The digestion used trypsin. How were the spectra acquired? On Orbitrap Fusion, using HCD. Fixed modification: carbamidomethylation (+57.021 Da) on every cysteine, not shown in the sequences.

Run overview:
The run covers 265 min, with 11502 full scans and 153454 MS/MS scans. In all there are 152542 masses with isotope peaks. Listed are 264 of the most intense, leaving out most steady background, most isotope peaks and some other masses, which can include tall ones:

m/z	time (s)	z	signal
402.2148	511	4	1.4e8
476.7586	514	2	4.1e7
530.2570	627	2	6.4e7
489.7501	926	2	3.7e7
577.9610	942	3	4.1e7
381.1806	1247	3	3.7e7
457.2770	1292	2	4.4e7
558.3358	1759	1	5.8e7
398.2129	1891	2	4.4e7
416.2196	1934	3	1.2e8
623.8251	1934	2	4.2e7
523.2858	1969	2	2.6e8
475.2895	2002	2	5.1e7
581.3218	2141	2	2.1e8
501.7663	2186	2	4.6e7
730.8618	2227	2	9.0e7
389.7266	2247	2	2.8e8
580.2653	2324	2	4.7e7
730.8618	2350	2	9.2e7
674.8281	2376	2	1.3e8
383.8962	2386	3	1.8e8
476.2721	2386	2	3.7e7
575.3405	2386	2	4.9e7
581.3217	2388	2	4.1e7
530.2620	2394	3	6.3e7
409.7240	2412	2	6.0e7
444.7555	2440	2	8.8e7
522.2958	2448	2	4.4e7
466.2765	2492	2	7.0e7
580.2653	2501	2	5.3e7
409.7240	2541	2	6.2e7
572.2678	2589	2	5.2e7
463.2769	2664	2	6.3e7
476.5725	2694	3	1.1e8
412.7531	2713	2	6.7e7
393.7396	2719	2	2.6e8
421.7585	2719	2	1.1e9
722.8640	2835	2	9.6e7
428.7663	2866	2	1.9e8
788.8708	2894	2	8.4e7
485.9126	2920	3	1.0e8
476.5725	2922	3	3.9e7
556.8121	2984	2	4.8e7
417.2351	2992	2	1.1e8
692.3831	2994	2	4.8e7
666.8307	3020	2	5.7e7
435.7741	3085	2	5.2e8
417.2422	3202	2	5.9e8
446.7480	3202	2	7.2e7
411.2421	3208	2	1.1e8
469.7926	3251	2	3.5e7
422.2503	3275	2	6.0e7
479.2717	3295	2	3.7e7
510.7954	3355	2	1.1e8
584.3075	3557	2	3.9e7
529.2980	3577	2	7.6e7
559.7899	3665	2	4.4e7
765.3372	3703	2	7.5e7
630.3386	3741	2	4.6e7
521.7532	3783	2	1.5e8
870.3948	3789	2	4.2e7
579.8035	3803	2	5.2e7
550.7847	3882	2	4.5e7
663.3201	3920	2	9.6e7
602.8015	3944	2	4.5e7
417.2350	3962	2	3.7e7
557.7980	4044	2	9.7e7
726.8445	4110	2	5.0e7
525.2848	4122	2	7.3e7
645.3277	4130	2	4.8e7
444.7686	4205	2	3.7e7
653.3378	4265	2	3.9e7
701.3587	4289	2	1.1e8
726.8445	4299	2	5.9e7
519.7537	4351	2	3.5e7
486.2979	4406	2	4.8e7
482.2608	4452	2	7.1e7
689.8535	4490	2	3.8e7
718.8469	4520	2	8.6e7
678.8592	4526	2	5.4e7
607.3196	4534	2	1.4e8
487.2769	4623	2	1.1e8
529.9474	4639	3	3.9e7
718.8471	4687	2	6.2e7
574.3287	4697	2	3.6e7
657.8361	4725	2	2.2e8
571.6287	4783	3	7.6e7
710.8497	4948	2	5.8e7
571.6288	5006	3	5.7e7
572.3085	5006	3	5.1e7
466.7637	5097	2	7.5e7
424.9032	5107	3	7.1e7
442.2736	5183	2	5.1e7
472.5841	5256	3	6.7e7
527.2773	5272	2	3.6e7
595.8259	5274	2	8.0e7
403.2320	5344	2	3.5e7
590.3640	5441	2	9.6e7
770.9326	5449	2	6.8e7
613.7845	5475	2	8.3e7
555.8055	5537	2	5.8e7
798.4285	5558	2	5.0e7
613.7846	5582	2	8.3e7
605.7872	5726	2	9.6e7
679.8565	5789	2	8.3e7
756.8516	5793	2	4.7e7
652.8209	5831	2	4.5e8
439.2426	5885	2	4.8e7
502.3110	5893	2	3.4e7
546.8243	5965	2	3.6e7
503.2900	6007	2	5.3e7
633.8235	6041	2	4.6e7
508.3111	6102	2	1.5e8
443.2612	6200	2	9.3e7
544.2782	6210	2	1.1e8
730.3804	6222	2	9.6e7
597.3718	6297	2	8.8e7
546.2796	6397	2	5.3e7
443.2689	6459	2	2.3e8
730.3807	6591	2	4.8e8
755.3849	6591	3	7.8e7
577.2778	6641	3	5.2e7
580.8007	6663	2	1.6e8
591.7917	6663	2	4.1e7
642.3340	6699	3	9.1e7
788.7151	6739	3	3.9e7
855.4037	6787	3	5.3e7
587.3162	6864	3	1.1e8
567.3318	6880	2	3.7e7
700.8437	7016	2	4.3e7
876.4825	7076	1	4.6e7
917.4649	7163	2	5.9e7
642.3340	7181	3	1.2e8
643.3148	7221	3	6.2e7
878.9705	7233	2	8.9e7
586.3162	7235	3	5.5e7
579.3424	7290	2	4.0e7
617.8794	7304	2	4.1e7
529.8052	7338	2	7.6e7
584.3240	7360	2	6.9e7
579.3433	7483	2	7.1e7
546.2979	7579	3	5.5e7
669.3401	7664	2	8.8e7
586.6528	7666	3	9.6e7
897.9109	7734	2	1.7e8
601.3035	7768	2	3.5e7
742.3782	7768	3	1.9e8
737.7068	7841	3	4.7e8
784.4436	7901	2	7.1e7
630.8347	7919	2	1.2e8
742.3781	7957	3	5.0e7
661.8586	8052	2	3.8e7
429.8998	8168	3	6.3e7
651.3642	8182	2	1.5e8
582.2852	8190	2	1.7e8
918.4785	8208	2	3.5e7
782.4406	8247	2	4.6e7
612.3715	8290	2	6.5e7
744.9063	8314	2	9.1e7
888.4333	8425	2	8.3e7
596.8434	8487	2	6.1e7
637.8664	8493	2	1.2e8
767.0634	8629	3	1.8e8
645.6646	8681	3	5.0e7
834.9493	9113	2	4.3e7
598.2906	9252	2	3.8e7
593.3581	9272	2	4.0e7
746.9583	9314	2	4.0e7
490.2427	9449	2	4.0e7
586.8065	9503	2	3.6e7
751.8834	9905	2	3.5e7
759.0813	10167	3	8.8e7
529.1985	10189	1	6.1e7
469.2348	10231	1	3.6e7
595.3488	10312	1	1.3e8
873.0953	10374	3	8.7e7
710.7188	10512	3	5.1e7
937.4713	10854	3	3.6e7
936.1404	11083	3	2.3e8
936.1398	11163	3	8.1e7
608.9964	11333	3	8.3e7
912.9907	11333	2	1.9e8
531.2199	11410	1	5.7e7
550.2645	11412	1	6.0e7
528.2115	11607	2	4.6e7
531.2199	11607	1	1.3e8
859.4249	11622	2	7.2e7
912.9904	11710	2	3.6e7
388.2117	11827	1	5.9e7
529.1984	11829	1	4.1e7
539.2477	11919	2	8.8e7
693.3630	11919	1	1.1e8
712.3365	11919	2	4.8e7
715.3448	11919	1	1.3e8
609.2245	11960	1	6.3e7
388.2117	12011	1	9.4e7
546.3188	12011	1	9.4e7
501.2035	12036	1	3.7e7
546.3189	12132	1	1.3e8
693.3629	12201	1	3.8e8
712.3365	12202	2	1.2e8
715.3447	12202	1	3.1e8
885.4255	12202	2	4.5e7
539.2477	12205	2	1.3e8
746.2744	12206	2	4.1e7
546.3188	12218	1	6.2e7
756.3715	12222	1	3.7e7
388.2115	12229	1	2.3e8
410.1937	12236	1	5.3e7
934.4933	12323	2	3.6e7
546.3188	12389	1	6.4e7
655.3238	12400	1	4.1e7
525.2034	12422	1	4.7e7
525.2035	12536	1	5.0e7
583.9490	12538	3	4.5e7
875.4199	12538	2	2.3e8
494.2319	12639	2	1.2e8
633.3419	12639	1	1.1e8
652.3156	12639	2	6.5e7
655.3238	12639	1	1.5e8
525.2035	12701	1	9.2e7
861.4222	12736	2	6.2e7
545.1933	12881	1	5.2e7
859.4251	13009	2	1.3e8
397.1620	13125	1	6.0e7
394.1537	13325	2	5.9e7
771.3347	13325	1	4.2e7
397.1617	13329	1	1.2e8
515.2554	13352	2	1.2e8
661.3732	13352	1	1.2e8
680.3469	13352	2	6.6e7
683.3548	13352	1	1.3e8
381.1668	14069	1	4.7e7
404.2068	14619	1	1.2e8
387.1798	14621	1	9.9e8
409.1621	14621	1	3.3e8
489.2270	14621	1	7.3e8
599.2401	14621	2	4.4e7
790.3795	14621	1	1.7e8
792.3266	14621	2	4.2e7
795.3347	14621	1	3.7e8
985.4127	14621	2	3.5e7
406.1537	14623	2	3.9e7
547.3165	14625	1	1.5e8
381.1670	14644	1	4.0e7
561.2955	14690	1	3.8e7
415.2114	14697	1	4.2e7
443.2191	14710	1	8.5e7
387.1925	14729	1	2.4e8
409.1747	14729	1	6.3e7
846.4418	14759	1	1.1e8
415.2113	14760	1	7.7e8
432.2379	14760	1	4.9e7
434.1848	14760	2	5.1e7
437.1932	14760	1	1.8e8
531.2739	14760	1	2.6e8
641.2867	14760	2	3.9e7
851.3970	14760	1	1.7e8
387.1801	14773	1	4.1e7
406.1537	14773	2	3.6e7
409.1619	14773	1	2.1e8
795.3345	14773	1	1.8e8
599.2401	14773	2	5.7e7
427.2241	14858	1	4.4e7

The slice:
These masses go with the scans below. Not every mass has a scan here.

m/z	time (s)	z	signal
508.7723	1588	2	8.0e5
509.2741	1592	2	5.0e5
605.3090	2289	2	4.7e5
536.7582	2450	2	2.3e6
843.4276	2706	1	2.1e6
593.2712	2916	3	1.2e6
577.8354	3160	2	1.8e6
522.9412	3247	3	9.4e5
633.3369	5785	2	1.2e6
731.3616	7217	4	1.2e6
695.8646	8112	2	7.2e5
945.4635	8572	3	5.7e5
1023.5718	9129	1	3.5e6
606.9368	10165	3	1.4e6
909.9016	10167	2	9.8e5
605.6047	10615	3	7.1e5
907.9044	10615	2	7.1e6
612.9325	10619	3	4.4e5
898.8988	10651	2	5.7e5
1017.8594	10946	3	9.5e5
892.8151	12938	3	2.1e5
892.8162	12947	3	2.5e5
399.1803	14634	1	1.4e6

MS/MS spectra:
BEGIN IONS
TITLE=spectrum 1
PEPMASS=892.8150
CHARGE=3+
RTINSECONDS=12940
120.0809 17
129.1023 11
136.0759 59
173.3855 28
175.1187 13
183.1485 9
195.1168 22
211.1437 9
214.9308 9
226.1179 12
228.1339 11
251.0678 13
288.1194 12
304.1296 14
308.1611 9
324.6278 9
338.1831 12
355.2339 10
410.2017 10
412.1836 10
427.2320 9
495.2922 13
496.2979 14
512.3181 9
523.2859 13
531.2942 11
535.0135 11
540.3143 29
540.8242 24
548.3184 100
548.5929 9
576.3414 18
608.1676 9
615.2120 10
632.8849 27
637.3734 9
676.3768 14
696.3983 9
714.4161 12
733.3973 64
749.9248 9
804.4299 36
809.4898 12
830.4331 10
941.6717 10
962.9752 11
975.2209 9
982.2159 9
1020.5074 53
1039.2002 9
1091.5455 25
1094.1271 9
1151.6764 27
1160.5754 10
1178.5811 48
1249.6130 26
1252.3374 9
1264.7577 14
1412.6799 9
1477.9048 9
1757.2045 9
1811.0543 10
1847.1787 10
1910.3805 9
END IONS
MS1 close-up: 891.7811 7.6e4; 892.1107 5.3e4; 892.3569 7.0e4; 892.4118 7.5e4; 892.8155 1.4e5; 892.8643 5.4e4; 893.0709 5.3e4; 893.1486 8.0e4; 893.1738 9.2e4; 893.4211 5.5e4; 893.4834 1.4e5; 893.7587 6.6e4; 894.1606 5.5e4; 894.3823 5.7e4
Possible sequences:
1. LGANAILGVSLAAIYASAESAGQPLYR (99%)
Peak assignments: 175.1187 y1; 338.1831 y2; 548.3184 y4; 676.3768 y5; 733.3973 y6; 804.4299 y7; 1020.5074 y9; 1091.5455 y10; 1178.5811 y11; 1249.6130 y12; 1412.6799 y13; 427.2320 b5; 540.3143 b6; 809.4898 b9; 1151.6764 b13; 1264.7577 b14; 531.2942 y4-NH3; 1160.5754 y11-H2O; 410.2017 b5-NH3; 523.2859 b6-NH3; 512.3181 a6; 183.1485 internal PL-CO; 211.1437 internal PL; 226.1179 internal QP; 288.1194 internal SAE; 355.2339 internal AILG; 136.0759 immonium Y

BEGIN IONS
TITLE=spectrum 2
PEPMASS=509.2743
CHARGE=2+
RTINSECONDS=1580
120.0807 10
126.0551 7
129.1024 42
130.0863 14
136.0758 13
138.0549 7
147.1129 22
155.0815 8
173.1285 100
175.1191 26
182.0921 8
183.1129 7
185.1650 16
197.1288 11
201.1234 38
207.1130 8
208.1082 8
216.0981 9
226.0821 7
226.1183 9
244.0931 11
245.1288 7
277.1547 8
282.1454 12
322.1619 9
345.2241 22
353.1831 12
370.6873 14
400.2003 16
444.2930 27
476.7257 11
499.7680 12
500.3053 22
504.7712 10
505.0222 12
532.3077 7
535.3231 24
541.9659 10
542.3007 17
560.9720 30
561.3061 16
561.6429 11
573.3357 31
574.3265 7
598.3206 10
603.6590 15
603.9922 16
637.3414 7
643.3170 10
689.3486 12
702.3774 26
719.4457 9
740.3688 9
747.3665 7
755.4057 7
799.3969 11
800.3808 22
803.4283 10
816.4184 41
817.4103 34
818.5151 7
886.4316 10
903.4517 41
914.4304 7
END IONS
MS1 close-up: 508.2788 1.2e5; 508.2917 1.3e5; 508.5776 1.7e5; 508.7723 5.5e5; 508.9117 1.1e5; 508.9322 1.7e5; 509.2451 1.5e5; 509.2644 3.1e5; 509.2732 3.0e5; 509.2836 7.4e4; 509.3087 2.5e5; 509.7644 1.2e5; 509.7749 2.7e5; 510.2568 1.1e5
Possible sequences:
1. LSNEEVAVR picked at isotope +1 (99%)
Peak assignments: 175.1191 y1; 345.2241 y3; 444.2930 y4; 573.3357 y5; 702.3774 y6; 816.4184 y7; 903.4517 y8; 201.1234 b2; 799.3969 y7-NH3; 400.2003 y7-NH3 2+; 886.4316 y8-NH3; 183.1129 b2-H2O; 173.1285 a2; 499.7680 p-H2O 2+

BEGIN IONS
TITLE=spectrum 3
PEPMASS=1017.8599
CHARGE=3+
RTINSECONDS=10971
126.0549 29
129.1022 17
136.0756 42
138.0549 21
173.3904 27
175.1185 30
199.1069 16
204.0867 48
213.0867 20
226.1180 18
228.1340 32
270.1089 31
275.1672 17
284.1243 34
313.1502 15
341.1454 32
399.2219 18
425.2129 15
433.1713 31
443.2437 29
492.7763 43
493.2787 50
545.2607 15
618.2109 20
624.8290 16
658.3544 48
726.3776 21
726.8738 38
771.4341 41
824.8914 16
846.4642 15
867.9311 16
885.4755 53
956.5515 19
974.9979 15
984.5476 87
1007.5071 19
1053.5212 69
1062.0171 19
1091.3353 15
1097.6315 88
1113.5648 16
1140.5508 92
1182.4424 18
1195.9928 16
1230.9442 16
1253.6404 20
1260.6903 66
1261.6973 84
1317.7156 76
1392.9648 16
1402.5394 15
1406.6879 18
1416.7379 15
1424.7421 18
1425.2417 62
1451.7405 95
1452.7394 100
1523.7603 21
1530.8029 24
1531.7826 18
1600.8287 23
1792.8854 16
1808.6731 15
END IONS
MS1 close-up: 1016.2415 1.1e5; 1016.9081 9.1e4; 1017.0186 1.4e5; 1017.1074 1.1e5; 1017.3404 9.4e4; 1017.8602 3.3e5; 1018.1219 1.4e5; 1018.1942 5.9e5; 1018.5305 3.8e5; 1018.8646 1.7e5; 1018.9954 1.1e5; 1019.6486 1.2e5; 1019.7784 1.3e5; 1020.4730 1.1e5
Possible sequences:
1. RSDSVILNVLYGPDAPTISPLN(+203.08)TSYR (65%)
2. RSDSVILNVLYGPDAPTISPLNT(+203.08)SYR (20%)
Same sequence; the site is what is uncertain.
Peak assignments (top candidate): 175.1185 y1; 425.2129 y3; 1053.5212 y7; 1140.5508 y8; 1253.6404 y9; 1451.7405 y11; 726.3776 y11 2+; 867.9311 y14 2+; 545.2607 b5; 658.3544 b6; 771.4341 b7; 885.4755 b8; 443.2437 b8 2+; 984.5476 b9; 492.7763 b9 2+; 1097.6315 b10; 1260.6903 b11; 1317.7156 b12; 1600.8287 b15; 956.5515 a9; 199.1069 internal PT; 213.0867 internal PD; 228.1340 internal LN; 270.1089 internal GPD; 284.1243 internal PDA; 341.1454 internal GPDA; 399.2219 internal PTIS; 433.1713 internal YGPD; 136.0756 immonium Y; 493.2787 b9 2+ 13C; 1261.6973 b11 13C; 1452.7394 y11 13C

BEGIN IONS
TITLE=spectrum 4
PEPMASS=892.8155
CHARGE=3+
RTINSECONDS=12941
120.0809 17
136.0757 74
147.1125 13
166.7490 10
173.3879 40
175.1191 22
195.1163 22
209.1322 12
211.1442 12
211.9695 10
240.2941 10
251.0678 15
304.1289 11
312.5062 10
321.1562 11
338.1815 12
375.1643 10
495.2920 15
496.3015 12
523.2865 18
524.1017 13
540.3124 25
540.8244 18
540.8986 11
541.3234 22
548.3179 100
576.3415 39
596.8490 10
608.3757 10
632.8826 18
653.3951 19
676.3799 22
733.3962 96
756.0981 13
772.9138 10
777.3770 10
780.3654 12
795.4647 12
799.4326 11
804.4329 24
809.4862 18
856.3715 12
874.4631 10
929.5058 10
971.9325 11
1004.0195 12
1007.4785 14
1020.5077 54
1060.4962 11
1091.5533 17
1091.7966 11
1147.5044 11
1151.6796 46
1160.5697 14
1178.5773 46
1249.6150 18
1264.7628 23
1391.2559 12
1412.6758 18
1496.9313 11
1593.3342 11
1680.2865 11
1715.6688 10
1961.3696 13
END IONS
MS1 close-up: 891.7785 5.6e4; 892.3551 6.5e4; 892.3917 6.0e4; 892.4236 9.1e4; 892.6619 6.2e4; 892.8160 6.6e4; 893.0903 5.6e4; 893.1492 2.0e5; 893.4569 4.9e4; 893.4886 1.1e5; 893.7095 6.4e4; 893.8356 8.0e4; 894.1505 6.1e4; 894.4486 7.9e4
The same precursor as scan 1 and at about the same time. Shared peaks include scan 1's y5, y6, y7, y9, y10, y11, y12 and y13.
Possible sequences:
1. LGANAILGVSLAAIYASAESAGQPLYR (99%)
Peak assignments: 175.1191 y1; 338.1815 y2; 548.3179 y4; 676.3799 y5; 733.3962 y6; 804.4329 y7; 1020.5077 y9; 1091.5533 y10; 1178.5773 y11; 1249.6150 y12; 1412.6758 y13; 540.3124 b6; 653.3951 b7; 809.4862 b9; 1151.6796 b13; 1264.7628 b14; 321.1562 y2-NH3; 1160.5697 y11-H2O; 1004.0195 y20-NH3 2+; 523.2865 b6-NH3; 211.1442 internal PL; 136.0757 immonium Y

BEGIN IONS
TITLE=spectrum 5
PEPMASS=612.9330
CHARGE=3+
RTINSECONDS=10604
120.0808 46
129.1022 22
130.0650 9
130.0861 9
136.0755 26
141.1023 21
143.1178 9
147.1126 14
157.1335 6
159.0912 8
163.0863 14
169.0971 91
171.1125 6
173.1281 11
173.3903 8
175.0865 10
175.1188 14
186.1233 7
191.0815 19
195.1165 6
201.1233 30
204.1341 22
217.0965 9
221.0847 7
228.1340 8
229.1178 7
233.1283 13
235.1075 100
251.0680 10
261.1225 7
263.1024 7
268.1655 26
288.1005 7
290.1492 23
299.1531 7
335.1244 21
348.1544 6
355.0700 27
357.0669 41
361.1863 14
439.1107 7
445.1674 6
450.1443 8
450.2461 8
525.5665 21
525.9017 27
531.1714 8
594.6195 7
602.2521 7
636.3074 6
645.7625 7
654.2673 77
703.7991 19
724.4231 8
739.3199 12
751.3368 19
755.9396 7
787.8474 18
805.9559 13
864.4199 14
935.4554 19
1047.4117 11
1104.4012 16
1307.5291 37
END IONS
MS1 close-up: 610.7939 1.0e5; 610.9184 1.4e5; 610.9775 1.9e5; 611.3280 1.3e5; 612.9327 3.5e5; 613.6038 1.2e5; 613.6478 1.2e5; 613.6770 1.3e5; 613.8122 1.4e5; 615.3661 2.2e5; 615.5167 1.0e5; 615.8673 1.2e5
Possible sequences:
1. DFPAVPYSGWDFNDGK with a sodium ion in place of a proton (+21.982 Da) (unlocalised) (90%)
Peak assignments: 147.1126 y1; 204.1341 y2; 602.2521 y5; 1047.4117 y9; 1307.5291 y11; 654.2673 y11 2+; 703.7991 y12 2+; 739.3199 y13 2+; 787.8474 y14 2+; 525.5665 y14 3+; 263.1024 b2; 129.1022 y1-H2O; 130.0861 y1-NH3; 186.1233 y2-H2O; 235.1075 a2; 268.1655 internal PAV; 348.1544 internal PYS; 120.0808 immonium F; 136.0755 immonium Y; 159.0912 immonium W; 525.9017 y14 3+ 13C

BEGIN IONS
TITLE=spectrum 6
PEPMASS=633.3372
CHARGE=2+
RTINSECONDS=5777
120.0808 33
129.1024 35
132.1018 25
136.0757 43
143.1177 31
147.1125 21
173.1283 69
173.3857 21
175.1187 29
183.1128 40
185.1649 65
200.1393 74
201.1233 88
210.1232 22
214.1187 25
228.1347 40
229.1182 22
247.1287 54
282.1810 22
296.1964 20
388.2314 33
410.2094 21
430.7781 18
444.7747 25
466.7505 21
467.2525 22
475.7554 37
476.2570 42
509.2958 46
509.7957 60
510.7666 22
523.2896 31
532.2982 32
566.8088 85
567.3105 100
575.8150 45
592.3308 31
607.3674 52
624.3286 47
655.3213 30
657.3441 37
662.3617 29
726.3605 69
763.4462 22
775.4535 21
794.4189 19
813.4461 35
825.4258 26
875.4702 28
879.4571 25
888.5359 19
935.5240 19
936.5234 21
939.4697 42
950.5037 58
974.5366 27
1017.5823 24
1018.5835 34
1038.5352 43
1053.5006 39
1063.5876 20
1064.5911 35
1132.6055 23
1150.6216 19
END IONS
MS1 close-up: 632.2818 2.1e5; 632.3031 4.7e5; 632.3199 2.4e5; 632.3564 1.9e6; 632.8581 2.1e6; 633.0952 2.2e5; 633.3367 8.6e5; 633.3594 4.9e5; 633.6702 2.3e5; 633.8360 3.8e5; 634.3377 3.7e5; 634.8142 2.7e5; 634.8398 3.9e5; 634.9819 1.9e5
Possible sequences:
1. QVVNVASFM(+15.99)VR (99%)
Peak assignments: 175.1187 y1; 655.3213 y5; 726.3605 y6; 825.4258 y7; 939.4697 y8; 1038.5352 y9; 228.1347 b2; 662.3617 y6-CH4SO; 875.4702 y8-CH4SO; 974.5366 y9-CH4SO; 510.7666 y9-H2O 2+; 210.1232 b2-H2O; 523.2896 b5-NH3; 200.1393 a2; 624.3286 p-H2O 2+; 120.0808 immonium F

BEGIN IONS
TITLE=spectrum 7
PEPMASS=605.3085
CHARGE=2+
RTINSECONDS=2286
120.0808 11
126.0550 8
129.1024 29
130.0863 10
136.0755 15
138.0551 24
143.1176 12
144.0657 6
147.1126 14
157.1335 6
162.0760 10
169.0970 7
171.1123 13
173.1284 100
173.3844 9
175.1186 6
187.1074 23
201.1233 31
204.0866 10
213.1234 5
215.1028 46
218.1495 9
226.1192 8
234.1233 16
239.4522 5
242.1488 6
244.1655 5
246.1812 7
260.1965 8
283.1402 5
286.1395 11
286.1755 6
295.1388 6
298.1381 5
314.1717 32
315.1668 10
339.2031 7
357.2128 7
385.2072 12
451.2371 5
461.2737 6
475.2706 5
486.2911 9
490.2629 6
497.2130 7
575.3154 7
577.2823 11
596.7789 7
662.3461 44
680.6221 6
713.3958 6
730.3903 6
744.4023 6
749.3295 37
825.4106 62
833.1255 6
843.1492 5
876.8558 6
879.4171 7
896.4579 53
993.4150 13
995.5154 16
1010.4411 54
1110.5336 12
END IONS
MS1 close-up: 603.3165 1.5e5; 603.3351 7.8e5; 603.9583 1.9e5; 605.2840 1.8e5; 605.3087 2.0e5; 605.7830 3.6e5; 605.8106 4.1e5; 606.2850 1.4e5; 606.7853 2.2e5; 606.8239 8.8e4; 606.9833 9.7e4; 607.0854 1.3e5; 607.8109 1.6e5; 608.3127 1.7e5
Possible sequences:
1. VDVAYSNTNVK (99%)
Peak assignments: 147.1126 y1; 246.1812 y2; 461.2737 y4; 575.3154 y5; 662.3461 y6; 825.4106 y7; 995.5154 y9; 1110.5336 y10; 215.1028 b2; 314.1717 b3; 385.2072 b4; 129.1024 y1-H2O; 130.0863 y1-NH3; 879.4171 y8-NH3; 187.1074 a2; 286.1755 a3; 357.2128 a4; 286.1395 internal DVA; 315.1668 internal TNV; 136.0755 immonium Y

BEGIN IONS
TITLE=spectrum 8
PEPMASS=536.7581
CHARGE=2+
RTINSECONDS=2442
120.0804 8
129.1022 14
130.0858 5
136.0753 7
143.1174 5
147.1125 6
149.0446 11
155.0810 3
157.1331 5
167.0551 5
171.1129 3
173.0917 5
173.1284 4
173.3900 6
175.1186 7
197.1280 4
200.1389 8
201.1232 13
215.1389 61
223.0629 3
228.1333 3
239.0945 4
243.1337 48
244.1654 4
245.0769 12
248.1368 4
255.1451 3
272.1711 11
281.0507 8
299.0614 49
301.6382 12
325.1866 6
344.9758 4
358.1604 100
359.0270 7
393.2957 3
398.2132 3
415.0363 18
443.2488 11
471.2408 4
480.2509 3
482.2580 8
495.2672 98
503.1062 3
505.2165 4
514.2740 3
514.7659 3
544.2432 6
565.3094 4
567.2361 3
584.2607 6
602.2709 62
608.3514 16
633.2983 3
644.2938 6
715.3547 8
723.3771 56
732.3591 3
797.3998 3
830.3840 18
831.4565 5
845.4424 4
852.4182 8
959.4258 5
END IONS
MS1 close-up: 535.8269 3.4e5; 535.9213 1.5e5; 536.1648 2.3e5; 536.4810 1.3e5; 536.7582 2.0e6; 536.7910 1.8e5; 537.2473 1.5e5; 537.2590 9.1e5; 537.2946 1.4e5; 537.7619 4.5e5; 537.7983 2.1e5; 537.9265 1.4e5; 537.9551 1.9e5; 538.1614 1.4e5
Possible sequences:
1. LEDLP(+15.99)GCPR (50%)
Peak assignments: 175.1186 y1; 272.1711 y2; 602.2709 y5; 301.6382 y5 2+; 715.3547 y6; 830.3840 y7; 959.4258 y8; 243.1337 b2; 358.1604 b3; 471.2408 b4; 255.1451 y2-NH3; 215.1389 a2; 443.2488 a4; 245.0769 internal ED

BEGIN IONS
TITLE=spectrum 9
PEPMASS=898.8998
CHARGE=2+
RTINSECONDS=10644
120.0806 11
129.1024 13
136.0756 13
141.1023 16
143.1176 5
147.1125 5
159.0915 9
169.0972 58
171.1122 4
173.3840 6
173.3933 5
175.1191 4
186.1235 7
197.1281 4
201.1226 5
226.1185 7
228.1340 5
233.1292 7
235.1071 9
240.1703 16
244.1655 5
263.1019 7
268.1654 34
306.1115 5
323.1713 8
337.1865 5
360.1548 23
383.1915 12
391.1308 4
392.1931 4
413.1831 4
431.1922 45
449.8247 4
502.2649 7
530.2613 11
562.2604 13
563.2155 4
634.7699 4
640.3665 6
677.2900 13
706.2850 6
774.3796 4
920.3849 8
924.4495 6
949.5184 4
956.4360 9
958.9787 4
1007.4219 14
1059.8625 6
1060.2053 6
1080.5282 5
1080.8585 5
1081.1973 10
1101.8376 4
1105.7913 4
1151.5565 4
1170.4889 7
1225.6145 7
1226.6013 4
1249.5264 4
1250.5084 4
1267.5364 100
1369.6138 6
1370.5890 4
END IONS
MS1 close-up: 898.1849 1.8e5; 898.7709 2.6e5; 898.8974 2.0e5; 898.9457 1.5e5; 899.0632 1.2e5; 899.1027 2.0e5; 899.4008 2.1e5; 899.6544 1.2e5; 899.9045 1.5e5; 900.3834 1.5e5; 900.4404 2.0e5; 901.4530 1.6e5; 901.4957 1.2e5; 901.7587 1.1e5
Against scan 5, this peptide measures about 39.99 Da lighter. Recurring here: scan 5's b2 and y1. Shifted by that mass: scan 5's y5 to 562.2604, y9 to 1007.4219, y11 to 1267.5364.
Possible sequences:
1. DFPAVPYSGWDFND(-18.01)GK (75%)
Peak assignments: 147.1125 y1; 562.2604 y5; 677.2900 y6; 920.3849 y8; 1007.4219 y9; 1170.4889 y10; 1267.5364 y11; 263.1019 b2; 360.1548 b3; 431.1922 b4; 530.2613 b5; 129.1024 y1-H2O; 186.1235 y2-H2O; 1249.5264 y11-H2O; 1250.5084 y11-NH3; 413.1831 b4-H2O; 235.1071 a2; 502.2649 a5; 141.1023 internal PA-CO; 143.1176 internal AV-CO; 169.0972 internal PA; 171.1122 internal AV; 197.1281 internal VP; 268.1654 internal PAV; 706.2850 internal PYSGWD; 120.0806 immonium F; 136.0756 immonium Y; 159.0915 immonium W

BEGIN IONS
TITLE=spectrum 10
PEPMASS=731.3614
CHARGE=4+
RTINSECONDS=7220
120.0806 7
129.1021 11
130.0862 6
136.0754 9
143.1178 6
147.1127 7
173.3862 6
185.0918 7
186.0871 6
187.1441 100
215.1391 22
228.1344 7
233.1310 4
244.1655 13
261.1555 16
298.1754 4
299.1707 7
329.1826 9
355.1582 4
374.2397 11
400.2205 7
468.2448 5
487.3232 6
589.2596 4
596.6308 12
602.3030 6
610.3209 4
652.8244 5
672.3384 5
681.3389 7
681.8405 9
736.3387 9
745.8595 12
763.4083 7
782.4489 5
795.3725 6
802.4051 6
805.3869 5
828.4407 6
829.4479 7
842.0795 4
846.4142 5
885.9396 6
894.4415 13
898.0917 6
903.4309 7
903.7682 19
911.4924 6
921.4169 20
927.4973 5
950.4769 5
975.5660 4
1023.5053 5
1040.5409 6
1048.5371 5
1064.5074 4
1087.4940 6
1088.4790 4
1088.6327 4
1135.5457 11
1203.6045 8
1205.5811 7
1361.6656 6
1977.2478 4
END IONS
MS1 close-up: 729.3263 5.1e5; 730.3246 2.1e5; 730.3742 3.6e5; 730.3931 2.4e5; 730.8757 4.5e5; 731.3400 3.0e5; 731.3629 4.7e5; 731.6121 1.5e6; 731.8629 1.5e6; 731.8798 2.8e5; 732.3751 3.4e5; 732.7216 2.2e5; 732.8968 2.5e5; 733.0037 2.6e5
Possible sequences:
1. TLNALADHGNGAPSIEGTYEESHAIINK (99%)
Peak assignments: 147.1127 y1; 261.1555 y2; 374.2397 y3; 487.3232 y4; 244.1655 y4 2+; 782.4489 y7; 911.4924 y8; 1040.5409 y9; 1203.6045 y10; 602.3030 y10 2+; 652.8244 y11 2+; 1361.6656 y12; 681.3389 y12 2+; 745.8595 y13 2+; 802.4051 y14 2+; 894.4415 y16 2+; 596.6308 y16 3+; 1205.5811 y23 2+; 903.4309 y26 3+; 215.1391 b2; 329.1826 b3; 400.2205 b4; 1064.5074 b11; 1135.5457 b12; 129.1021 y1-H2O; 130.0862 y1-NH3; 1023.5053 y9-NH3; 672.3384 y12-H2O 2+; 885.9396 y16-NH3 2+; 187.1441 a2; 185.0918 internal PS; 186.0871 internal NA; 228.1344 internal LN; 298.1754 internal PSI; 299.1707 internal LNA; 136.0754 immonium Y; 681.8405 y12 2+ 13C; 903.7682 y26 3+ 13C

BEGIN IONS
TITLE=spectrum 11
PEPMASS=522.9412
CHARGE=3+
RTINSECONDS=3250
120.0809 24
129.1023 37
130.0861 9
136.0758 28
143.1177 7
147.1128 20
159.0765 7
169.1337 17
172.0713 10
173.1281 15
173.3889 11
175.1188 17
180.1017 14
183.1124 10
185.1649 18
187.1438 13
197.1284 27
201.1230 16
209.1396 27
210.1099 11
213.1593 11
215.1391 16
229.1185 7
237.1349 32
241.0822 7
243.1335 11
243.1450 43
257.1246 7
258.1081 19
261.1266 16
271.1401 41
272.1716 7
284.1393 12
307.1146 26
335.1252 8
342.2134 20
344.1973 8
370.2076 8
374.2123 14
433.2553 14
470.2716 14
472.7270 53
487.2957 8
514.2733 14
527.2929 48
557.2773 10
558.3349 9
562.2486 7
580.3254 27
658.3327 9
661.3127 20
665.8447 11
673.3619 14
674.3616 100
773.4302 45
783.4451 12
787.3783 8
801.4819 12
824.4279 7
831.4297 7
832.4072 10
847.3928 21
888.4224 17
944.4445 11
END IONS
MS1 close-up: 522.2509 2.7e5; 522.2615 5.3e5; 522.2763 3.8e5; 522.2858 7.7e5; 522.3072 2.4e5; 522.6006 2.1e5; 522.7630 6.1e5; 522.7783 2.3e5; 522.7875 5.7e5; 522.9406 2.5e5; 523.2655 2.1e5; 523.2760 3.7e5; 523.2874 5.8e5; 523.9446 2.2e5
Possible sequences:
1. HVPVFVTEAM(+15.99)VGHK (99%)
Peak assignments: 147.1128 y1; 658.3327 y6; 787.3783 y7; 888.4224 y8; 665.8447 y12 2+; 237.1349 b2; 433.2553 b4; 580.3254 b5; 129.1023 y1-H2O; 130.0861 y1-NH3; 824.4279 y8-CH4SO; 209.1396 a2; 120.0809 immonium F

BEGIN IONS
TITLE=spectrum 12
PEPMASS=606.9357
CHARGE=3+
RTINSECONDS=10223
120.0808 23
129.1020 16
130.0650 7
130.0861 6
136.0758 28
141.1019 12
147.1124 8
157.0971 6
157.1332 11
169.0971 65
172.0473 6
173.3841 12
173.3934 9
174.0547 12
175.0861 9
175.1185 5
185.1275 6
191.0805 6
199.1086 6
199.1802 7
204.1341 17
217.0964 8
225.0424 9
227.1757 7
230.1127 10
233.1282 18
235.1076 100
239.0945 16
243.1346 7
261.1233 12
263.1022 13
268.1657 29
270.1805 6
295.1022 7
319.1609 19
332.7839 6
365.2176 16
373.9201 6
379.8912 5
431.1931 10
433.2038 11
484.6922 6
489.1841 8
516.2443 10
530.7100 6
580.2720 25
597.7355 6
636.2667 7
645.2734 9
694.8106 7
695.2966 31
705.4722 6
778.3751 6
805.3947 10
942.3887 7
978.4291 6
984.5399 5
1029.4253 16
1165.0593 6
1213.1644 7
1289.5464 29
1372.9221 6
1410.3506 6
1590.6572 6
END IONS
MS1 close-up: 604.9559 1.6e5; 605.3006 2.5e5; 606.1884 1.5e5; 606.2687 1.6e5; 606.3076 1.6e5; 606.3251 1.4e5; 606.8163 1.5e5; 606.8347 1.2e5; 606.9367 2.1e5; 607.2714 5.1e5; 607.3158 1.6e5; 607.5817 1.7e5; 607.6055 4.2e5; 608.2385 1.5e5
Compared with scan 5, this peptide measures about 17.99 Da lighter. Recurring here: scan 5's b2, y1 and y2. Moved by the same mass, divided by the ion's charge: that scan's y9 to 1029.4253, y11 to 1289.5464, y11 2+ to 645.2734, y12 2+ to 694.8106.
Possible sequences:
1. DFPAVPYSGW(+3.99)DFNDGK (85%)
Peak assignments: 147.1124 y1; 204.1341 y2; 319.1609 y3; 433.2038 y4; 580.2720 y5; 695.2966 y6; 942.3887 y8; 1029.4253 y9; 1289.5464 y11; 645.2734 y11 2+; 694.8106 y12 2+; 263.1022 b2; 431.1931 b4; 129.1020 y1-H2O; 130.0861 y1-NH3; 636.2667 y11-H2O 2+; 235.1076 a2; 141.1019 internal PA-CO; 169.0971 internal PA; 233.1282 internal PY-CO; 261.1233 internal PY; 268.1657 internal PAV; 365.2176 internal PAVP; 120.0808 immonium F; 136.0758 immonium Y

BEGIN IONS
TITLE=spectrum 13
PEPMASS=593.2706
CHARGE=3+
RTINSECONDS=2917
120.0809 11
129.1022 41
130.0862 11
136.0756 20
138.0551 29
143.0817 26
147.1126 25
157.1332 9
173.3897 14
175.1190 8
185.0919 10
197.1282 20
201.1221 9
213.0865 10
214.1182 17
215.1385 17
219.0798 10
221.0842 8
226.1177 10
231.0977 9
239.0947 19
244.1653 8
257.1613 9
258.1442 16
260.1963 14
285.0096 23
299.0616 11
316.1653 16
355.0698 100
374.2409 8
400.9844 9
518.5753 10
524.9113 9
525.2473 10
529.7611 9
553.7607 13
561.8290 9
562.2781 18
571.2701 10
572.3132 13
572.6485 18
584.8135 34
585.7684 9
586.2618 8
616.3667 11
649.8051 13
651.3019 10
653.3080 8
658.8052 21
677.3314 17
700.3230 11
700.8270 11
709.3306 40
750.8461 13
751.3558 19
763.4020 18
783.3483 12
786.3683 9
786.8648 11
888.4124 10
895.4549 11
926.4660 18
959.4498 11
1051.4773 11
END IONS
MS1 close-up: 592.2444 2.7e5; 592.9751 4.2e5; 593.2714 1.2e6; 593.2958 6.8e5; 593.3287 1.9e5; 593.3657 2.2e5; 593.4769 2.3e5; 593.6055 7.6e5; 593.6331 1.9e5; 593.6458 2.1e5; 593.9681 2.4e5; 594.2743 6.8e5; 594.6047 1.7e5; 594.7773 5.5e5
Possible sequences:
1. AAAM(+15.99)TEEVAHTM(+15.99)WAAR (99%)
Peak assignments: 175.1190 y1; 751.3558 y6; 888.4124 y7; 959.4498 y8; 529.7611 y9 2+; 658.8052 y11 2+; 709.3306 y12 2+; 143.0817 b2; 214.1182 b3; 895.4549 y8-CH4SO; 585.7684 y10-NH3 2+; 649.8051 y11-H2O 2+; 677.3314 y12-CH4SO 2+; 700.3230 y12-H2O 2+; 700.8270 y12-H2O 2+ 13C

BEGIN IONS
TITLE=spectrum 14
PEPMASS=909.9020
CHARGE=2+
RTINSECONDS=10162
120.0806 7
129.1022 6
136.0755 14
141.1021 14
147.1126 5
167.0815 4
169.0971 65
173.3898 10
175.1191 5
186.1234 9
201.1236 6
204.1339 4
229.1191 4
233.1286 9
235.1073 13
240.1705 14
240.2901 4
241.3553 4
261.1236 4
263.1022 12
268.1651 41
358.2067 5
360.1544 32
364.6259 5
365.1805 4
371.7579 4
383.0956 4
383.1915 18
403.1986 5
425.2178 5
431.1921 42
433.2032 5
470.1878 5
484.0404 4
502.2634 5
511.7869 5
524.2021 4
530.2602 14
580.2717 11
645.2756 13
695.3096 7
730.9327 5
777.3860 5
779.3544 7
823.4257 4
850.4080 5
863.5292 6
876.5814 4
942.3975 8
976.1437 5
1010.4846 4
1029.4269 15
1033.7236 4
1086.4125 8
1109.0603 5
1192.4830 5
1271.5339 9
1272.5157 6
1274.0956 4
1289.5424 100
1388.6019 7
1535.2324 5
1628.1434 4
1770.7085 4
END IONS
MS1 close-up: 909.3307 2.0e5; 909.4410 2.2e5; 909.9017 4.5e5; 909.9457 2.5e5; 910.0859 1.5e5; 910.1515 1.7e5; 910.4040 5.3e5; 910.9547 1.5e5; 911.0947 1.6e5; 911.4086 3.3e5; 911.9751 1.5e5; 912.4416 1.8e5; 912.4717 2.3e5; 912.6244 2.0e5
Same neutral mass as scan 12, in a different charge state. The peaks in common include scan 12's y1, y2, y4, y5, y8, y9, y11 and y11 2+.
Possible sequences:
1. DFPAVPYSGW(+3.99)DFNDGK (85%)
Peak assignments: 147.1126 y1; 204.1339 y2; 433.2032 y4; 580.2717 y5; 942.3975 y8; 1029.4269 y9; 1192.4830 y10; 1289.5424 y11; 645.2756 y11 2+; 1388.6019 y12; 263.1022 b2; 360.1544 b3; 431.1921 b4; 530.2602 b5; 129.1022 y1-H2O; 186.1234 y2-H2O; 1271.5339 y11-H2O; 1272.5157 y11-NH3; 235.1073 a2; 403.1986 a4; 502.2634 a5; 141.1021 internal PA-CO; 169.0971 internal PA; 233.1286 internal PY-CO; 261.1236 internal PY; 268.1651 internal PAV; 120.0806 immonium F; 136.0755 immonium Y

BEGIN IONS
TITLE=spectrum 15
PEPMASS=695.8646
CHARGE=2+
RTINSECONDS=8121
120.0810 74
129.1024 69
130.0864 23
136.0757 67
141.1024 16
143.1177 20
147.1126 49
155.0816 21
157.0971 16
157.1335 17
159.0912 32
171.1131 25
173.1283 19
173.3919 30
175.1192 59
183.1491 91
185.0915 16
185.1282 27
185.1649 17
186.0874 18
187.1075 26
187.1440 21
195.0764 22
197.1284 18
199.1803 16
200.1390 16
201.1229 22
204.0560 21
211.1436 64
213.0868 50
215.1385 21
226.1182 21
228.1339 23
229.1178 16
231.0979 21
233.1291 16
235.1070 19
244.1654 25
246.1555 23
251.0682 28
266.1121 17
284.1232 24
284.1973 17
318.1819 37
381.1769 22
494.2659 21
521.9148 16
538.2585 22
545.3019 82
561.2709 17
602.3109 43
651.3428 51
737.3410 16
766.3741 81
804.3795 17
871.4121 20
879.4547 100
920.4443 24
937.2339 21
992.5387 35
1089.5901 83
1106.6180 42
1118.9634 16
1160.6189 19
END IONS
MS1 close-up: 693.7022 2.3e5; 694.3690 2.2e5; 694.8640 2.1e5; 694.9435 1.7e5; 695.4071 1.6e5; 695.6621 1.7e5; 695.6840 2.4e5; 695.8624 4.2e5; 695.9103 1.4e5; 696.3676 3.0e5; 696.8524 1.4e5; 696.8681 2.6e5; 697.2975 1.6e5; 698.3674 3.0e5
Possible sequences:
1. ETAPLLDIYEAR (99%)
Peak assignments: 175.1192 y1; 246.1555 y2; 538.2585 y4; 651.3428 y5; 766.3741 y6; 879.4547 y7; 992.5387 y8; 1089.5901 y9; 545.3019 y9 2+; 1160.6189 y10; 231.0979 b2; 213.0868 b2-H2O; 284.1232 b3-H2O; 381.1769 b4-H2O; 494.2659 b5-H2O; 136.0757 immonium Y

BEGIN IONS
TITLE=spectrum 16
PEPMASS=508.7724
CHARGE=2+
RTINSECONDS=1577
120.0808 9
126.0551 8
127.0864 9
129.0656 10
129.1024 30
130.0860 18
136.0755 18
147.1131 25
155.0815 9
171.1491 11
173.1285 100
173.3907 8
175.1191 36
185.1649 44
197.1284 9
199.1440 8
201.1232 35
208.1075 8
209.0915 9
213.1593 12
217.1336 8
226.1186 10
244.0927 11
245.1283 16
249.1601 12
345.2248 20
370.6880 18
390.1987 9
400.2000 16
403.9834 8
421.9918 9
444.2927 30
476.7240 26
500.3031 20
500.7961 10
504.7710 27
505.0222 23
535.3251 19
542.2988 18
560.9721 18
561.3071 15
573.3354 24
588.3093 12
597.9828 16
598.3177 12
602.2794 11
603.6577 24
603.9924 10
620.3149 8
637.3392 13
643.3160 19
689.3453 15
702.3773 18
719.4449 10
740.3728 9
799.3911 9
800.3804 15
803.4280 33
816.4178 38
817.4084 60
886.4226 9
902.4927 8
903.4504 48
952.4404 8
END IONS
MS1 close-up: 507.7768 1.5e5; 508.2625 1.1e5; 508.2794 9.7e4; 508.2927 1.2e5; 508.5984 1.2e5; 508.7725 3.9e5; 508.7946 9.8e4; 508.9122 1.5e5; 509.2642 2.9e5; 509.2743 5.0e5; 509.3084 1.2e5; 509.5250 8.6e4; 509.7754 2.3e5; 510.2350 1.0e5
Possible sequences:
1. LSNEEVAVR (99%)
Peak assignments: 175.1191 y1; 345.2248 y3; 444.2927 y4; 573.3354 y5; 702.3773 y6; 816.4178 y7; 903.4504 y8; 201.1232 b2; 799.3911 y7-NH3; 400.2000 y7-NH3 2+; 886.4226 y8-NH3; 173.1285 a2

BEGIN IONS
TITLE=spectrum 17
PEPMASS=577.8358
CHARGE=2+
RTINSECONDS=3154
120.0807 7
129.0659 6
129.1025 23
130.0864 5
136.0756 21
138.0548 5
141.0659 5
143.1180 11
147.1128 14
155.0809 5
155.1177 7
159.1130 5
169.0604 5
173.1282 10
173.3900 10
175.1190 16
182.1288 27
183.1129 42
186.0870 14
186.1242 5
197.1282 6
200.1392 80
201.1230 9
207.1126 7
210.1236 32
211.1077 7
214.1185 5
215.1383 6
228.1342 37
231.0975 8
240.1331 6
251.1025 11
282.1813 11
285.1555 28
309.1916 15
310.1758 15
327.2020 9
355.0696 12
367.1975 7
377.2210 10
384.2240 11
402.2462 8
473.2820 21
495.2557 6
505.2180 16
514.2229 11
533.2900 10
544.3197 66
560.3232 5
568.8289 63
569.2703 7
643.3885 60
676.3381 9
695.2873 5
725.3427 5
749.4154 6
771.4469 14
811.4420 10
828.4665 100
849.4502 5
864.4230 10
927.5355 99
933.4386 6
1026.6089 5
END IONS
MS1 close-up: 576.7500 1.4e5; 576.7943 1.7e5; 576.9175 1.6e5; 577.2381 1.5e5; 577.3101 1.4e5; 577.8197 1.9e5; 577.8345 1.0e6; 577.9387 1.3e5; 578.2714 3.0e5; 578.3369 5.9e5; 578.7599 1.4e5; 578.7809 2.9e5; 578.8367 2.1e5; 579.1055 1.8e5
Possible sequences:
1. QVVGQVAANIR (99%)
Peak assignments: 175.1190 y1; 402.2462 y3; 473.2820 y4; 544.3197 y5; 643.3885 y6; 771.4469 y7; 828.4665 y8; 927.5355 y9; 1026.6089 y10; 228.1342 b2; 327.2020 b3; 384.2240 b4; 811.4420 y8-NH3; 210.1236 b2-H2O; 211.1077 b2-NH3; 309.1916 b3-H2O; 310.1758 b3-NH3; 367.1975 b4-NH3; 495.2557 b5-NH3; 849.4502 b9-H2O; 200.1392 a2; 568.8289 p-H2O 2+; 186.0870 internal GQ; 285.1555 internal VGQ

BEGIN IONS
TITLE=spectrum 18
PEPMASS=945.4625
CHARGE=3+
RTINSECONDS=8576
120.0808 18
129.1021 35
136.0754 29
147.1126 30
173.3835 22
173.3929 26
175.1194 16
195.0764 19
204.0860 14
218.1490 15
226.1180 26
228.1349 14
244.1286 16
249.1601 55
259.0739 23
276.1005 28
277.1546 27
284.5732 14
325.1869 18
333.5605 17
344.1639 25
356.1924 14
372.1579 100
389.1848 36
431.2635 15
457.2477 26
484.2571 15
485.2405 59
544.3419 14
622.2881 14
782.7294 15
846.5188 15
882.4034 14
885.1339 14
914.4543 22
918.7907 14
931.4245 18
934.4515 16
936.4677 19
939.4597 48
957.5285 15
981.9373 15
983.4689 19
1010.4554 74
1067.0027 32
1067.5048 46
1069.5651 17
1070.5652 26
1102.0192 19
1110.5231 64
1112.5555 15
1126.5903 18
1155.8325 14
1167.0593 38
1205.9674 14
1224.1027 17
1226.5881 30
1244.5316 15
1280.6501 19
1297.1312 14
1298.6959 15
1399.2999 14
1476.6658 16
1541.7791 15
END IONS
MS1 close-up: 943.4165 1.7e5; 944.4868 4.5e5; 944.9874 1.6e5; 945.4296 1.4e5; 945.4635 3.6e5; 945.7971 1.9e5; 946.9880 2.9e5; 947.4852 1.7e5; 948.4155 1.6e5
Possible sequences:
1. QM(+15.99)LLLSLGTGTNSEFDKTYTAEEAAK (99%)
Peak assignments: 147.1126 y1; 218.1490 y2; 983.4689 y9; 1226.5881 y11; 931.4245 y17 2+; 1010.4554 y19 2+; 1067.0027 y20 2+; 1110.5231 y21 2+; 1167.0593 y22 2+; 276.1005 b2; 389.1848 b3; 129.1021 y1-H2O; 259.0739 b2-NH3; 325.1869 b3-CH4SO; 372.1579 b3-NH3; 484.2571 b4-H2O; 485.2405 b4-NH3; 939.4597 p-H2O 3+; 244.1286 internal DK; 120.0808 immonium F; 136.0754 immonium Y; 1067.5048 y20 2+ 13C

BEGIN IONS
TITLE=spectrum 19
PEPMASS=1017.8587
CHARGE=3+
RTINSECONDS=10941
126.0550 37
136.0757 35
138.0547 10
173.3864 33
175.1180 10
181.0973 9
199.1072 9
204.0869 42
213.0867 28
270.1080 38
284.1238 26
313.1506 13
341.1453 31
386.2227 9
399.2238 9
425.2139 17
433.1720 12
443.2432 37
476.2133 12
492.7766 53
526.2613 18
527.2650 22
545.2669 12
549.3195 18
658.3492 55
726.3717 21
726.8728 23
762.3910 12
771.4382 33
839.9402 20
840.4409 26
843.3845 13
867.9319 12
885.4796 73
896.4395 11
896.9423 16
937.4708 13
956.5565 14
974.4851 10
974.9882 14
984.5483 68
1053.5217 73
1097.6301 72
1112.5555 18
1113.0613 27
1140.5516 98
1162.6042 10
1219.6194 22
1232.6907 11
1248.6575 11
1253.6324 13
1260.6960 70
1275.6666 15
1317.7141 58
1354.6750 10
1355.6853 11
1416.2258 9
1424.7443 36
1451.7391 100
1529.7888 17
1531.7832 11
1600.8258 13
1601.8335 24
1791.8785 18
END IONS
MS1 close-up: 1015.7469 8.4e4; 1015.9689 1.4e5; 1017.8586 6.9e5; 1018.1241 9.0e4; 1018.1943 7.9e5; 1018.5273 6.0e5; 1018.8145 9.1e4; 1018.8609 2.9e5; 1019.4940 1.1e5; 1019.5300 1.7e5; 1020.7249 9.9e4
Possible sequences:
1. RSDSVILNVLYGPDAPTISPLN(+203.08)TSYR (90%)
Peak assignments: 175.1180 y1; 425.2139 y3; 526.2613 y4; 843.3845 y5; 1053.5217 y7; 527.2650 y7 2+; 1140.5516 y8; 1253.6324 y9; 1354.6750 y10; 1451.7391 y11; 726.3717 y11 2+; 867.9319 y14 2+; 1791.8785 y15; 896.4395 y15 2+; 545.2669 b5; 658.3492 b6; 771.4382 b7; 386.2227 b7 2+; 885.4796 b8; 443.2432 b8 2+; 984.5483 b9; 492.7766 b9 2+; 1097.6301 b10; 549.3195 b10 2+; 1260.6960 b11; 1317.7141 b12; 1529.7888 b14; 1600.8258 b15; 840.4409 b16-H2O 2+; 956.5565 a9; 1232.6907 a11; 181.0973 internal PT-H2O; 199.1072 internal PT; 213.0867 internal PD; 270.1080 internal GPD; 284.1238 internal PDA; 341.1453 internal GPDA; 399.2238 internal PTIS; 433.1720 internal YGPD; 136.0757 immonium Y; 726.8728 y11 2+ 13C; 896.9423 y15 2+ 13C; 1355.6853 y10 13C; 1601.8335 b15 13C

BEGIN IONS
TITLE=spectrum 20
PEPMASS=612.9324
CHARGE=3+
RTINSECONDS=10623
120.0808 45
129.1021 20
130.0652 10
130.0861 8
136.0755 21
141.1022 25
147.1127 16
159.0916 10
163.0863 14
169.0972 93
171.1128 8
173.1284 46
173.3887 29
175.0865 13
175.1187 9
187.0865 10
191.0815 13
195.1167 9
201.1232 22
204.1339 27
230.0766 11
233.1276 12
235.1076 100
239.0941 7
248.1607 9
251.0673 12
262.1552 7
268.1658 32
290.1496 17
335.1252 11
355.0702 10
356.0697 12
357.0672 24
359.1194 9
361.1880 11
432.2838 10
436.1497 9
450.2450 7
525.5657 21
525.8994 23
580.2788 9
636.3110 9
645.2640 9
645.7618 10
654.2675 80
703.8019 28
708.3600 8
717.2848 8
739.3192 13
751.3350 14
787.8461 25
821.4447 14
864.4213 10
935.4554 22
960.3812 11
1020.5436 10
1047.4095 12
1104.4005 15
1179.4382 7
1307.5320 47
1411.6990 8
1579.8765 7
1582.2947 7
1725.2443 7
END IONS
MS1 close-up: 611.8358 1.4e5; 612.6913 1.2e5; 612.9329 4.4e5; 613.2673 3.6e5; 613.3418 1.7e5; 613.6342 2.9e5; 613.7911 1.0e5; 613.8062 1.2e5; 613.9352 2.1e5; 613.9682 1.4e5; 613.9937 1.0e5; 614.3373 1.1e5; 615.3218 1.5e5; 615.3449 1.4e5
The same precursor as scan 5 and at about the same time. A modification may sit on another residue here, which would move the fragments between the two sites. Shared peaks include that scan's y2, y9, y11, y11 2+, y12 2+, y13 2+, y14 2+ and y14 3+.
Possible sequences:
1. DFPAVPYSGWDFNDGK + a sodium ion in place of a proton (+21.982 Da) (site open) (90%)
Peak assignments: 147.1127 y1; 204.1339 y2; 717.2848 y6; 960.3812 y8; 1047.4095 y9; 1307.5320 y11; 654.2675 y11 2+; 703.8019 y12 2+; 739.3192 y13 2+; 787.8461 y14 2+; 525.5657 y14 3+; 129.1021 y1-H2O; 130.0861 y1-NH3; 645.2640 y11-H2O 2+; 235.1076 a2; 141.1022 internal PA-CO; 169.0972 internal PA; 171.1128 internal AV; 230.0766 internal ND; 268.1658 internal PAV; 120.0808 immonium F; 136.0755 immonium Y; 159.0916 immonium W; 525.8994 y14 3+ 13C; 645.7618 y11-H2O 2+ 13C

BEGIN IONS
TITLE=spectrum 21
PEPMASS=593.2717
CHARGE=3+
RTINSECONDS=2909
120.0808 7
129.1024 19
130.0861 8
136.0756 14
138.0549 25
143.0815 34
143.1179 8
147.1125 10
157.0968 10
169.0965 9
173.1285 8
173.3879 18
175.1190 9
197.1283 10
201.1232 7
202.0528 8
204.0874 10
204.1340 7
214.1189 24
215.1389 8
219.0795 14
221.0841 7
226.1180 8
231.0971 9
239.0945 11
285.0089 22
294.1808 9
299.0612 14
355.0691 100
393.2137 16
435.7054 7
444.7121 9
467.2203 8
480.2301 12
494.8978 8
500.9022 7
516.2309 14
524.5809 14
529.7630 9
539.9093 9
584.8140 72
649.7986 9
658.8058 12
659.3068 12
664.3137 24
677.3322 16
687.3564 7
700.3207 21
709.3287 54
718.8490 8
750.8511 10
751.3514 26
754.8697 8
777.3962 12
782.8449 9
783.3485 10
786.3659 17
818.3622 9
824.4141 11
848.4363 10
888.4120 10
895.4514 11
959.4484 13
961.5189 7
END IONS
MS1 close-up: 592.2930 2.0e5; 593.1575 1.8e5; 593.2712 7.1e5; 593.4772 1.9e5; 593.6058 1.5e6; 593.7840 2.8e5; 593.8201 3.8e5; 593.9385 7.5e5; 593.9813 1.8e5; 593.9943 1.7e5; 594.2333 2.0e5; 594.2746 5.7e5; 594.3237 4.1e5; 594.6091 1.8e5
The same precursor as scan 13 and at about the same time. Recurring here: scan 13's b3, y1, y6, y7, y8, y9 2+, y11 2+ and y12 2+.
Possible sequences:
1. AAAM(+15.99)TEEVAHTM(+15.99)WAAR (99%)
Peak assignments: 175.1190 y1; 751.3514 y6; 888.4120 y7; 444.7121 y7 2+; 959.4484 y8; 480.2301 y8 2+; 529.7630 y9 2+; 658.8058 y11 2+; 709.3287 y12 2+; 782.8449 y13 2+; 818.3622 y14 2+; 143.0815 b2; 214.1189 b3; 687.3564 y6-CH4SO; 824.4141 y7-CH4SO; 435.7054 y7-H2O 2+; 895.4514 y8-CH4SO; 649.7986 y11-H2O 2+; 677.3322 y12-CH4SO 2+; 700.3207 y12-H2O 2+; 750.8511 y13-CH4SO 2+; 786.3659 y14-CH4SO 2+; 659.3068 y11 2+ 13C; 783.3485 y13 2+ 13C

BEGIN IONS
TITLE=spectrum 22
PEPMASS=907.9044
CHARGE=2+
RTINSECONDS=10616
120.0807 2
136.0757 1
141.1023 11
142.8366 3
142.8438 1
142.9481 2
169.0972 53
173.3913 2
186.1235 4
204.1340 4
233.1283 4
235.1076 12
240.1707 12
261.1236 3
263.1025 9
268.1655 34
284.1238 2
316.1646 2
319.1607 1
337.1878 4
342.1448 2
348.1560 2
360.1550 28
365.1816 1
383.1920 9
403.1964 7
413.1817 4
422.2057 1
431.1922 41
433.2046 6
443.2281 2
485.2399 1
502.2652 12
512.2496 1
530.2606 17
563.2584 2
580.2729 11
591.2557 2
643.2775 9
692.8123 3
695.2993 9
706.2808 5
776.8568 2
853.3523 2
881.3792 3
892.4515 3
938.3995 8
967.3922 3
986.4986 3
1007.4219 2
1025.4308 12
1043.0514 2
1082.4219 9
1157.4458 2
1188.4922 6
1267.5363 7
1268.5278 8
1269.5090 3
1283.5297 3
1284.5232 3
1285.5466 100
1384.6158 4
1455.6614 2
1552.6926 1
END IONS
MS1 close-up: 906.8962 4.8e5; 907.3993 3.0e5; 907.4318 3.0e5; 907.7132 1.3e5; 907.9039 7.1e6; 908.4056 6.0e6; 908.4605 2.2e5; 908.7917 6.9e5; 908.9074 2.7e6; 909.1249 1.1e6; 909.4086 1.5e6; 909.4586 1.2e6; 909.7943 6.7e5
Against scan 12, the neutral mass is about 3.99 Da lighter. The peaks in common include that scan's b2, b4, y2, y3, y4, y5 and y6. Moved by the same mass, divided by the ion's charge: scan 12's y8 to 938.3995, y9 to 1025.4308, y11 to 1285.5466, y11 2+ to 643.2775, y12 2+ to 692.8123.
Possible sequences:
1. DFPAVPYSGWDFNDGK (99%)
Peak assignments: 204.1340 y2; 319.1607 y3; 433.2046 y4; 580.2729 y5; 695.2993 y6; 881.3792 y7; 938.3995 y8; 1025.4308 y9; 1188.4922 y10; 1285.5466 y11; 643.2775 y11 2+; 1384.6158 y12; 692.8123 y12 2+; 1455.6614 y13; 1552.6926 y14; 776.8568 y14 2+; 263.1025 b2; 360.1550 b3; 431.1922 b4; 530.2606 b5; 186.1235 y2-H2O; 1007.4219 y9-H2O; 1267.5363 y11-H2O; 1268.5278 y11-NH3; 342.1448 b3-H2O; 413.1817 b4-H2O; 512.2496 b5-H2O; 235.1076 a2; 403.1964 a4; 502.2652 a5; 141.1023 internal PA-CO; 169.0972 internal PA; 233.1283 internal PY-CO; 261.1236 internal PY; 268.1655 internal PAV; 316.1646 internal FPA; 348.1560 internal PYS; 591.2557 internal PYSGW; 706.2808 internal PYSGWD; 120.0807 immonium F; 136.0757 immonium Y

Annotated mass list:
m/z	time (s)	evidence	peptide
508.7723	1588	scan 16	LSNEEVAVR
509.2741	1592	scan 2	LSNEEVAVR picked at isotope +1
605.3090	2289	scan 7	VDVAYSNTNVK
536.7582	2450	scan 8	LEDLP(+15.99)GCPR (uncertain)
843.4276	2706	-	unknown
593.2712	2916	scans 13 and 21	AAAM(+15.99)TEEVAHTM(+15.99)WAAR
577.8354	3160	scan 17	QVVGQVAANIR
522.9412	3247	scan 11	HVPVFVTEAM(+15.99)VGHK
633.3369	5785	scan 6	QVVNVASFM(+15.99)VR
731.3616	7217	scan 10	TLNALADHGNGAPSIEGTYEESHAIINK
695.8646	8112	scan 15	ETAPLLDIYEAR
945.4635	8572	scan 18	QM(+15.99)LLLSLGTGTNSEFDKTYTAEEAAK
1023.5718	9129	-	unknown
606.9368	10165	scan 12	DFPAVPYSGW(+3.99)DFNDGK
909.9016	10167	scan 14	DFPAVPYSGW(+3.99)DFNDGK
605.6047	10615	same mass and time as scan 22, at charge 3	DFPAVPYSGWDFNDGK
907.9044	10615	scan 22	DFPAVPYSGWDFNDGK
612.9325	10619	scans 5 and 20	DFPAVPYSGWDFNDGK and a sodium ion in place of a proton (+21.982 Da), position not fixed by the fragments
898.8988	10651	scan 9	DFPAVPYSGWDFND(-18.01)GK (uncertain)
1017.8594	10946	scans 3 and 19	RSDSVILNVLYGPDAPTISPLN(+203.08)TSYR
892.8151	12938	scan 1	LGANAILGVSLAAIYASAESAGQPLYR
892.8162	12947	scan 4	LGANAILGVSLAAIYASAESAGQPLYR
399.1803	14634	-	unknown